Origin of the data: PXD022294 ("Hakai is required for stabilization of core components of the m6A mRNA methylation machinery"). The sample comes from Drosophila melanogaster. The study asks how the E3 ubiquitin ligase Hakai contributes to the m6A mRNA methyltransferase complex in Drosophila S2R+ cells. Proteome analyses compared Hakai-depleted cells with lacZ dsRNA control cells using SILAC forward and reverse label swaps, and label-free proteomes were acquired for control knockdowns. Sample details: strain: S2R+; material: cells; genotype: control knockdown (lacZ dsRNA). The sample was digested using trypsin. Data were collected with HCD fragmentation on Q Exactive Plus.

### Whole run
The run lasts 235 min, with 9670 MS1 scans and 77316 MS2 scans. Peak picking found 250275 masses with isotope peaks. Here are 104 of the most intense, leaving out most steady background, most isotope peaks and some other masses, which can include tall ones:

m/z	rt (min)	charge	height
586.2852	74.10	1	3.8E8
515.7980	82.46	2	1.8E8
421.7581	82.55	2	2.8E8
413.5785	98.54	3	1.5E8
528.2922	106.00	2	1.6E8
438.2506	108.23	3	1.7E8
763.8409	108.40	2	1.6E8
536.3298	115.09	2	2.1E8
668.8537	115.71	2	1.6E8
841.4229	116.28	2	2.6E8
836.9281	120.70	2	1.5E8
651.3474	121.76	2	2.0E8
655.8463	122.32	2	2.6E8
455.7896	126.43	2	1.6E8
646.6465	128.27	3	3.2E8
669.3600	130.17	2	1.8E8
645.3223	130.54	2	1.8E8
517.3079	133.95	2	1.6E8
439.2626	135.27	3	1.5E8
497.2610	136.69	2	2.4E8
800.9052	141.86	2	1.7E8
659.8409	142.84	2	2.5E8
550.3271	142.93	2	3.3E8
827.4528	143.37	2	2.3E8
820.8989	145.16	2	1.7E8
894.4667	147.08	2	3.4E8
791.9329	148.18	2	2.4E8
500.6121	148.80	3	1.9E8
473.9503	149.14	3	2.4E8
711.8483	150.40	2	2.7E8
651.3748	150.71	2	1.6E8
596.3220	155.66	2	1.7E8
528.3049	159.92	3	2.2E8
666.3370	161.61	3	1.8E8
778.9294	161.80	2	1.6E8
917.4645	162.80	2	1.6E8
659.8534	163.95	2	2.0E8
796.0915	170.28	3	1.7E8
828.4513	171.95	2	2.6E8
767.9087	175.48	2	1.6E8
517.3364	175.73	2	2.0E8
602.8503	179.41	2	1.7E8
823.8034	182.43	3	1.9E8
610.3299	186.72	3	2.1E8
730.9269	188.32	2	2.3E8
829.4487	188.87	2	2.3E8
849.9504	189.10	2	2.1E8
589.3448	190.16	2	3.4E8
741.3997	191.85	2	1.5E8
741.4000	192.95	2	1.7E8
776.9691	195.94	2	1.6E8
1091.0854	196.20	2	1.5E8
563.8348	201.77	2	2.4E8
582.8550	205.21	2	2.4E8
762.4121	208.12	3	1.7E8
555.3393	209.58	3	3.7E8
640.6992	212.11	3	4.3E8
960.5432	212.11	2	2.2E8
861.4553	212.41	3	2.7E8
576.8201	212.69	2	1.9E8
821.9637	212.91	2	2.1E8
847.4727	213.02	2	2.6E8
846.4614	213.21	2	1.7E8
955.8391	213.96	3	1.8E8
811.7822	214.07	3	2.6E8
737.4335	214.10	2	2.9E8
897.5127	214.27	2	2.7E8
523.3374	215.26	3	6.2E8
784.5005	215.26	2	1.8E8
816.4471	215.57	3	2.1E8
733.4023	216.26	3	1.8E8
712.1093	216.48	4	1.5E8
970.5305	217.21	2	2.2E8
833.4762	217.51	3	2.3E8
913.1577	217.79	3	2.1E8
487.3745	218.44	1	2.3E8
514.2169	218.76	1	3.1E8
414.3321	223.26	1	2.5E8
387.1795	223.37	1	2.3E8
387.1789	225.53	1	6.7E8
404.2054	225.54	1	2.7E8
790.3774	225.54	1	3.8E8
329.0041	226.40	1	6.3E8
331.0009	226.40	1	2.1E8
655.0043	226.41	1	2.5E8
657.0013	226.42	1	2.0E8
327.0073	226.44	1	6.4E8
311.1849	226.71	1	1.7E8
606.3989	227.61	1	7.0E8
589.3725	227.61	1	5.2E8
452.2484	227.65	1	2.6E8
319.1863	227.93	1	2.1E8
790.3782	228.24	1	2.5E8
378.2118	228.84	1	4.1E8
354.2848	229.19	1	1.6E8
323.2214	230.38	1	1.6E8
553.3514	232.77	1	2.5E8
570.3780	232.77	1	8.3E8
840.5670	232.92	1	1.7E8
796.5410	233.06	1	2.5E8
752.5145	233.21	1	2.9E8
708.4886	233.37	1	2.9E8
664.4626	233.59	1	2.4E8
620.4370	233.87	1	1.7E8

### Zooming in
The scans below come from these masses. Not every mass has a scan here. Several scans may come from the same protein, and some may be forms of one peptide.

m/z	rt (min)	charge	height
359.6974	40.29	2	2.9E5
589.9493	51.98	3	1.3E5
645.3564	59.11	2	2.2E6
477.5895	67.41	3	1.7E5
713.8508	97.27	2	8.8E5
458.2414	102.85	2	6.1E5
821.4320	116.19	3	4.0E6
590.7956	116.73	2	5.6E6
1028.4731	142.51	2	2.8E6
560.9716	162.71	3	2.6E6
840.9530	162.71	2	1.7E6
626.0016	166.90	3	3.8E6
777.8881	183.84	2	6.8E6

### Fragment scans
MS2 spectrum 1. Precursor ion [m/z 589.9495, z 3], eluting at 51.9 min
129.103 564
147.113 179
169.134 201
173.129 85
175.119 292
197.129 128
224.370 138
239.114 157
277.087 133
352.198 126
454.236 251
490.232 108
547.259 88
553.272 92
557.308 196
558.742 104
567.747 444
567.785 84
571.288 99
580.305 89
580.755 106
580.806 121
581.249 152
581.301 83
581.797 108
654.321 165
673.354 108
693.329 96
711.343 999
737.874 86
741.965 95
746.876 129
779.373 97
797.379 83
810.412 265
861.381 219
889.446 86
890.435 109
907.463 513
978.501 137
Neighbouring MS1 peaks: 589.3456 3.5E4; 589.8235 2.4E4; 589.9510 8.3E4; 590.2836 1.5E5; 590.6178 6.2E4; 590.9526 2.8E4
Fragment assignments: {"y6": 711.343, "y8": 907.463, "y1": 175.119, "y7": 810.412, "y8^2+": 454.236, "b8": 861.381, "internal PV-CO": 169.134, "y5": 654.321, "y9": 978.501, "internal M[+15.9949]E": 277.087, "y13^2+": 746.876, "internal PV": 197.129, "y8-NH3": 890.435, "y6-H2O": 693.329, "y4": 553.272, "y14^3+": 547.259, "y13-H2O^2+": 737.874, "y8-H2O": 889.446, "b8-CH4SO": 797.379}
Interpretation: GAM[+15.9949]EEQKAPVGTNYTR, 0.99

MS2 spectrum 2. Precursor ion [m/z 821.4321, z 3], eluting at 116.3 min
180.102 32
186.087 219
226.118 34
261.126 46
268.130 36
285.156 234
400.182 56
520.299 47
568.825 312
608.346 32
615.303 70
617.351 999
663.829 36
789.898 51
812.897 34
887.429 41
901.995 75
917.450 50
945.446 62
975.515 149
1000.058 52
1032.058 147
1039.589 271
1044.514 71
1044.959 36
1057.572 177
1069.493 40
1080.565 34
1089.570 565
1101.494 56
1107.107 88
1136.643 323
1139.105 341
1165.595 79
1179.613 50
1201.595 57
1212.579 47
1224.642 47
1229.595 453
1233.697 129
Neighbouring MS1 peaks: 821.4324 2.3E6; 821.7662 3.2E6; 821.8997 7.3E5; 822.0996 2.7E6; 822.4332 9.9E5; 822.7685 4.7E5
Fragment assignments: {"y12^2+": 617.351, "y21^2+": 1089.570, "b12": 1229.595, "y22^2+": 1139.105, "y11": 1136.643, "y11^2+": 568.825, "y10": 1039.589, "b3": 285.156, "b2": 186.087, "y21-CH4SO^2+": 1057.572, "y19^2+": 975.515, "y20^2+": 1032.058, "y12": 1233.697, "y22-CH4SO^2+": 1107.107, "b12-CH4SO": 1165.595, "y18^2+": 901.995, "b12^2+": 615.303, "a12": 1201.595, "b4": 400.182, "y20-CH4SO^2+": 1000.058, "b8": 917.450, "b12-NH3": 1212.579, "y10^2+": 520.299, "internal IM[+15.9949]": 261.126, "b3-NH3": 268.130, "b13^2+": 663.829, "y21-H2O^2+": 1080.565, "internal GAP": 226.118, "y12-H2O^2+": 608.346}
Interpretation: NAVDIM[+15.9949]TRPSGAPPPTNVRPTGVV, 0.90

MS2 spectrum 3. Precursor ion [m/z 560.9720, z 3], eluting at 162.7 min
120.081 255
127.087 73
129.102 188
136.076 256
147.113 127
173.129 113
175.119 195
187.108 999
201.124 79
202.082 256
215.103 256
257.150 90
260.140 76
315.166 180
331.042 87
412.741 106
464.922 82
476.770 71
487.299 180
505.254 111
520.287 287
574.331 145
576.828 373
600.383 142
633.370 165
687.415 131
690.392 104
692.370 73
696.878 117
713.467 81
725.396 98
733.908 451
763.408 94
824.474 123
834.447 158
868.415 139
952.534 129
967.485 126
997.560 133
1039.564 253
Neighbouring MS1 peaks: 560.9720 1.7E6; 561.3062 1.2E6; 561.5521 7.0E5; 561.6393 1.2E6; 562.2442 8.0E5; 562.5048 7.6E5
Fragment assignments: {"a2": 187.108, "y14^2+": 733.908, "y11^2+": 576.828, "y10^2+": 520.287, "b2": 215.103, "internal SN": 202.082, "y10": 1039.564, "y1": 175.119, "internal SNL": 315.166, "y12^2+": 633.370, "y5": 574.331, "y6": 687.415, "y9": 952.534, "y7": 824.474, "internal LS-CO": 173.129, "y7^2+": 412.741, "y13^2+": 690.392, "y14-NH3^2+": 725.396, "internal LS": 201.124, "y9^2+": 476.770}
Interpretation: DVSNLLSGAHLTINAR, 0.99

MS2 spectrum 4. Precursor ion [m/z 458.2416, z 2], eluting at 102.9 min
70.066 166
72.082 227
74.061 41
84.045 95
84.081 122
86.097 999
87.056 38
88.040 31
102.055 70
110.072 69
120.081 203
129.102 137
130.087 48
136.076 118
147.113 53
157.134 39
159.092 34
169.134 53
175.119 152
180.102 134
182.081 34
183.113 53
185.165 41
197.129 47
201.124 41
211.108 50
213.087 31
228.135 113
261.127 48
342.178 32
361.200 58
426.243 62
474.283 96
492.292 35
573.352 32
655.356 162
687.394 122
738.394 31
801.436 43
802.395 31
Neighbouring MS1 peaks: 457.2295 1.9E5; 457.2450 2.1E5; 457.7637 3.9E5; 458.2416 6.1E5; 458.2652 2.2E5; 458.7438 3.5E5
Fragment assignments: {"imm(L/I)": 86.097, "imm(V)": 72.082, "imm(F)": 120.081, "y5": 655.356, "y1": 175.119, "imm(Y)": 136.076, "y4-H2O": 474.283, "precursor-CH4SO^2+": 426.243, "b2": 261.127, "b2-CH4SO": 197.129, "y4": 492.292, "y6-CH4SO": 738.394, "y6": 802.395}
Interpretation: IM[+15.9949]YAFVR, 0.99

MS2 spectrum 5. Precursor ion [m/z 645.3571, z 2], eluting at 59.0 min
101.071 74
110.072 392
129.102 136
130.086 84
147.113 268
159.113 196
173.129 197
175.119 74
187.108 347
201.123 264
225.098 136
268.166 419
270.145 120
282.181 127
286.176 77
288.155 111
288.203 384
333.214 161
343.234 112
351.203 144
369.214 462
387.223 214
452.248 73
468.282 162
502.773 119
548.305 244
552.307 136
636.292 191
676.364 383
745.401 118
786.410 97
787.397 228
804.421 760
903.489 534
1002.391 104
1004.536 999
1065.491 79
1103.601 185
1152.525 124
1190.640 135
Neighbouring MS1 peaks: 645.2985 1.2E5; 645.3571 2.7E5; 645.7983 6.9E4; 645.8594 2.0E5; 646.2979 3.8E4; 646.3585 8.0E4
Fragment assignments: {"y9": 1004.536, "y7": 804.421, "y8": 903.489, "b4-H2O": 369.214, "b3-H2O": 268.166, "y6": 676.364, "b2": 187.108, "y1": 147.113, "internal VT": 201.123, "y5": 548.305, "y7-NH3": 787.397, "b4": 387.223, "internal VT-CO": 173.129, "a2": 159.113, "y10": 1103.601, "b5-H2O": 468.282, "y3": 333.214, "y10^2+": 552.307, "y1-H2O": 129.102, "y11": 1190.640, "internal SVT-H2O": 270.145, "y9^2+": 502.773, "internal SVT": 288.155, "y7-H2O": 786.410, "y1-NH3": 130.086, "b3": 286.176, "imm(Q)": 101.071, "y8^2+": 452.248}
Interpretation: VSVTVQQSQSVK, 0.99

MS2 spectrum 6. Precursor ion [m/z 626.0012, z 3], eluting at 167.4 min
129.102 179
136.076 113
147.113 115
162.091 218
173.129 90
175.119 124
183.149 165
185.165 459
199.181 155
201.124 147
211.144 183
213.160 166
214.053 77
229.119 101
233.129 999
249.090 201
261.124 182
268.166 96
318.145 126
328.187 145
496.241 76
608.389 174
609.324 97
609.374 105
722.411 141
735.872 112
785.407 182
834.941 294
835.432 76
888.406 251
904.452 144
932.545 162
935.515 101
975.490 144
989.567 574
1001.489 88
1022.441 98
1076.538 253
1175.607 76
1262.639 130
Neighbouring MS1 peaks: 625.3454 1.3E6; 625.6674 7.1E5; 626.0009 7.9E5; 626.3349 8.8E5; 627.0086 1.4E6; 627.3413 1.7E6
Fragment assignments: {"a2": 185.165, "y9": 1076.538, "y1-H2O": 129.102, "b2": 213.160, "b3": 328.187, "y8": 975.490, "y7": 904.452, "y11": 1262.639, "y1": 147.113, "imm(Y)": 136.076, "y10": 1175.607}
Interpretation: IVDITASVTATLNEHYK via the M+1 peak, 0.90

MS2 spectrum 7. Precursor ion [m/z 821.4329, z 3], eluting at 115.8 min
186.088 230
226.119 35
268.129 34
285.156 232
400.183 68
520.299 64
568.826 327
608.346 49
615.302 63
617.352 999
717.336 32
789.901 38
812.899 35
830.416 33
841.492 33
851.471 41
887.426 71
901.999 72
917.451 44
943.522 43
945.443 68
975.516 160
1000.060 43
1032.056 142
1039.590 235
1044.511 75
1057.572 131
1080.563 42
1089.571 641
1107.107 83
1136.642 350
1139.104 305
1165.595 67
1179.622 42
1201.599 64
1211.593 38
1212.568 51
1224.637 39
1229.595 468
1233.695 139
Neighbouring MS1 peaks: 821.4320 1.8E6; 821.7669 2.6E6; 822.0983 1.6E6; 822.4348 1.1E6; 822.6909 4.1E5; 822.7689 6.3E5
Same precursor as scan 2 and at about the same time. Recurring here: that scan's y11^2+, y12, y12^2+, y18^2+, y19^2+, y20^2+, y21^2+ and y22^2+.
Fragment assignments: {"y12^2+": 617.352, "y21^2+": 1089.571, "b12": 1229.595, "y11": 1136.642, "y11^2+": 568.826, "y22^2+": 1139.104, "y10": 1039.590, "b3": 285.156, "b2": 186.088, "y19^2+": 975.516, "y20^2+": 1032.056, "y12": 1233.695, "y21-CH4SO^2+": 1057.572, "y22-CH4SO^2+": 1107.107, "y18^2+": 901.999, "b4": 400.183, "b12-CH4SO": 1165.595, "a12": 1201.599, "y10^2+": 520.299, "b12^2+": 615.302, "b12-NH3": 1212.568, "y12-H2O^2+": 608.346, "b8": 917.451, "y20-CH4SO^2+": 1000.060, "y19-CH4SO^2+": 943.522, "y21-H2O^2+": 1080.563, "y17^2+": 851.471, "b12-H2O": 1211.593, "internal GAP": 226.119, "b3-NH3": 268.129, "y8": 841.492}
Interpretation: NAVDIM[+15.9949]TRPSGAPPPTNVRPTGVV, 0.90

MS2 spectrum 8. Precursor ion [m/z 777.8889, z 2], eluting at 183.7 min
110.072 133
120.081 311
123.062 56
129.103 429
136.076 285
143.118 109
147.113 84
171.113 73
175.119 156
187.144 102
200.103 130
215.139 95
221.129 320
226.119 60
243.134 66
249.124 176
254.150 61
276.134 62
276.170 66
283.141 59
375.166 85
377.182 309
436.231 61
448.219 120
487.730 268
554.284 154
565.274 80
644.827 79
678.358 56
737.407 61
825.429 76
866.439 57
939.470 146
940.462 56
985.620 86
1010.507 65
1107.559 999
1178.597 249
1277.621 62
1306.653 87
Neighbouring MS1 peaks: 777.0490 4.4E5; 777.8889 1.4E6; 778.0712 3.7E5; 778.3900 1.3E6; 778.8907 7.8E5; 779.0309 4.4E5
Fragment assignments: {"y9": 1107.559, "a2": 221.129, "imm(F)": 120.081, "b3": 377.182, "y10": 1178.597, "b2": 249.124, "y1": 175.119, "y9^2+": 554.284, "y7": 939.470, "internal QA": 200.103, "b4": 448.219, "internal IE-CO": 215.139, "y11": 1306.653, "y4": 565.274, "y11-H2O^2+": 644.827, "y6": 825.429, "internal IE": 243.134, "y8": 1010.507, "internal FQ": 276.134, "y3": 436.231, "internal PAN": 283.141, "y5": 678.358}
Interpretation: TFQAPANFIENFR, 0.99

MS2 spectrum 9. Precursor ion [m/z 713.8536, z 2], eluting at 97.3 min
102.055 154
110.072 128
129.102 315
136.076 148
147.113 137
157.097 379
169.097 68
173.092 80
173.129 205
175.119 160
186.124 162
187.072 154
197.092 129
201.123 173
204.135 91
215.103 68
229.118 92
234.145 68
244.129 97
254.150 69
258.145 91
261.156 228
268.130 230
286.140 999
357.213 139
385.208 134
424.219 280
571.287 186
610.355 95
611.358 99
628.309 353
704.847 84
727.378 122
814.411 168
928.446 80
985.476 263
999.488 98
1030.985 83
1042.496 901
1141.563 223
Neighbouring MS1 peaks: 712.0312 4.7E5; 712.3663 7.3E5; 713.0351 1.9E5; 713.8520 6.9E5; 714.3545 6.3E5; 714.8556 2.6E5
Fragment assignments: {"b3": 286.140, "y11": 1042.496, "b2": 157.097, "y6": 628.309, "a2": 129.102, "y4": 424.219, "y10": 985.476, "b3-H2O": 268.130, "y3": 261.156, "y12": 1141.563, "y5": 571.287, "internal EV-CO": 201.123, "y8": 814.411, "y2-H2O": 186.124, "imm(E)": 102.055, "internal GE": 187.072, "imm(Y)": 136.076, "a4": 357.213, "y1": 147.113, "b4": 385.208, "y7": 727.378, "y3-NH3": 244.129, "internal EV": 229.118, "a3": 258.145, "y2": 204.135, "precursor-H2O^2+": 704.847, "y9": 928.446}
Interpretation: VGEVGGNSVGFYGGK, 0.99

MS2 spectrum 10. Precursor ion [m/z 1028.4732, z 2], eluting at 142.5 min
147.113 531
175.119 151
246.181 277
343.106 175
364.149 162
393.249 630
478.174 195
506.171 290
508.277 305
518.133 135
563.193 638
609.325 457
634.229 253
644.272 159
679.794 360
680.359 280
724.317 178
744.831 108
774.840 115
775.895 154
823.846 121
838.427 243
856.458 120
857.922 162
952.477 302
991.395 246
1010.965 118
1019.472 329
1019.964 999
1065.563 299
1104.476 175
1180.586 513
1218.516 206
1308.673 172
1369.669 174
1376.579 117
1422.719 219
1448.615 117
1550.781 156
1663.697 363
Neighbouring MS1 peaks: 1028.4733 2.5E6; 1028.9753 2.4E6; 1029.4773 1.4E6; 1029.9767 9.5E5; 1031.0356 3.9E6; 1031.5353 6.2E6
Fragment assignments: {"precursor-NH3^2+": 1019.964, "b4": 563.193, "y3": 393.249, "y1": 147.113, "y11": 1180.586, "y5": 609.325, "b15": 1663.697, "b12-H2O^2+": 679.794, "precursor-H2O^2+": 1019.472, "y4": 508.277, "y9": 952.477, "y10": 1065.563, "b3": 506.171, "y6": 680.359, "y2": 246.181, "b5": 634.229, "b8": 991.395, "y8": 838.427, "y13": 1422.719, "b10": 1218.516, "a3": 478.174, "b13^2+": 724.317, "b9": 1104.476, "b2": 343.106, "y12": 1308.673, "internal TDF": 364.149, "b11-H2O^2+": 644.272, "y15": 1550.781, "y15^2+": 775.895, "b15-NH3^2+": 823.846, "b12": 1376.579, "b14^2+": 774.840}
Interpretation: C[+125.0477]NYGANKDLNSAATDFVK, 0.99

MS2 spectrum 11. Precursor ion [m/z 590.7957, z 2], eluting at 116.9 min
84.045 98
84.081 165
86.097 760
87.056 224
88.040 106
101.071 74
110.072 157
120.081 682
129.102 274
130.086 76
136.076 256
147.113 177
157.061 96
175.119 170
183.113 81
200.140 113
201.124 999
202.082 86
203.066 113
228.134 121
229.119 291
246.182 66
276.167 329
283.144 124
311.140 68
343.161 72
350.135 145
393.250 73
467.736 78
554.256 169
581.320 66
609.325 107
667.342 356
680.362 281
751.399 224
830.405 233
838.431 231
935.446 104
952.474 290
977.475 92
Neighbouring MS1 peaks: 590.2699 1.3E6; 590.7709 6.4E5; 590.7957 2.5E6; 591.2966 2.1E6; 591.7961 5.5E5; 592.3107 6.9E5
Relative to scan 10, this peptide measures about 875.35 Da lighter. Shared peaks include that scan's y1, y2, y3, y5, y6, y8 and y9. Moved by the same mass: that scan's b9 to 229.119 (b2 here), b10 to 343.161 (b3 here).
Fragment assignments: {"a2": 201.124, "imm(L/I)": 86.097, "imm(F)": 120.081, "b2": 229.119, "y9": 952.474, "y6": 680.362, "y1-H2O": 129.102, "y8": 838.431, "imm(N)": 87.056, "y7": 751.399, "y1": 147.113, "b6-H2O": 554.256, "imm(K-NH3)": 84.081, "internal LN": 228.134, "internal LN-CO": 200.140, "y5": 609.325, "a1": 88.040, "y9-NH3": 935.446, "internal NS": 202.082, "y9-H2O^2+": 467.736, "y1-NH3": 130.086, "y3": 393.250, "b3": 343.161, "y2": 246.182}
Interpretation: DLNSAATDFVK, 0.99

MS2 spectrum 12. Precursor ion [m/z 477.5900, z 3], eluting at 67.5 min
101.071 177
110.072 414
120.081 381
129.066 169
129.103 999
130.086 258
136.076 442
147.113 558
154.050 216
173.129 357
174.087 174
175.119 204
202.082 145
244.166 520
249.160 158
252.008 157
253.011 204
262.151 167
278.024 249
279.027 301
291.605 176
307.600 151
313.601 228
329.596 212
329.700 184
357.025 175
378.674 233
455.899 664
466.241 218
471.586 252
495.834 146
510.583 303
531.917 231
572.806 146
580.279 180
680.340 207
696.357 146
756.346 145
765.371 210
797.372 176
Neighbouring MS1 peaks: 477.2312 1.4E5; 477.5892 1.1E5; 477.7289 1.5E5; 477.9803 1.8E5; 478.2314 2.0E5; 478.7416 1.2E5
Fragment assignments: {"y1-H2O": 129.103, "y1": 147.113, "y2": 244.166, "imm(H)": 110.072, "imm(F)": 120.081, "y1-NH3": 130.086, "precursor-H2O^3+": 471.586, "b6-NH3^2+": 378.674, "y6^2+": 329.700, "a1": 101.071, "b6-NH3": 756.346}
Interpretation: QLHHEQPFAVPK, 0.90

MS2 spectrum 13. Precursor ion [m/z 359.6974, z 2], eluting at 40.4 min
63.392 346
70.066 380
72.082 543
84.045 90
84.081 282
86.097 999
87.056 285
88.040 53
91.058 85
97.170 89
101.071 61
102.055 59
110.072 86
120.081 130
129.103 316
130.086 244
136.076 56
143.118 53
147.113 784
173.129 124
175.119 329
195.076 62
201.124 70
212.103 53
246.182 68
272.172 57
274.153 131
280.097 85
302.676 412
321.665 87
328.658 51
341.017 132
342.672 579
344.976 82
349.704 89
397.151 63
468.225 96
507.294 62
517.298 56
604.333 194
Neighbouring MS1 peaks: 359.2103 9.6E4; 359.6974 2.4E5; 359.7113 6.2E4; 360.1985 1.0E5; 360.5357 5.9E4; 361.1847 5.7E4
Fragment assignments: none
Interpretation: none found

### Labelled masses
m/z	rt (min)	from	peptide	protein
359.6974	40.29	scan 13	unassigned	-
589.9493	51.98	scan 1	GAM[+15.9949]EEQKAPVGTNYTR	Abp1
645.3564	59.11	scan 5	VSVTVQQSQSVK	Abp1
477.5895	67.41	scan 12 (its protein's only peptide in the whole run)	QLHHEQPFAVPK	Mondo (rests on one peptide)
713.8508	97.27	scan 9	VGEVGGNSVGFYGGK	Elp2
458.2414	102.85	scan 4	IM[+15.9949]YAFVR	Abp1
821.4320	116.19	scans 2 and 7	NAVDIM[+15.9949]TRPSGAPPPTNVRPTGVV	CG5021
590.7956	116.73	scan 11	DLNSAATDFVK	CG5021
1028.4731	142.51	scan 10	C[+125.0477]NYGANKDLNSAATDFVK	CG5021
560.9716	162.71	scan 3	DVSNLLSGAHLTINAR	Abp1
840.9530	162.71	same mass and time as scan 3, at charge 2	DVSNLLSGAHLTINAR	Abp1
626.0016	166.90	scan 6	IVDITASVTATLNEHYK via the M+1 peak	a variant or close relative of FI04003p (B9EQR0)
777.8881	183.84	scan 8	TFQAPANFIENFR	Elp2

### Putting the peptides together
- Scans 1, 3, 4 and 5: 4 peptides of Drebrin-like protein (Abp1, Q9VU84). These scans cover residues 62-68, 103-118, 146-161 and 432-443 of its 531 residues.
- Scans 2, 7, 10 and 11: 3 peptides of Uncharacterized Golgi apparatus membrane protein-like protein CG5021 (CG5021, Q8IQC1). These scans cover residues 177-194 and 200-223 of its 223 residues.
- Scans 8 and 9: 2 peptides of Elongator complex protein 2 (Elp2, Q7K4B3). These scans cover residues 332-346 and 460-472 of its 794 residues.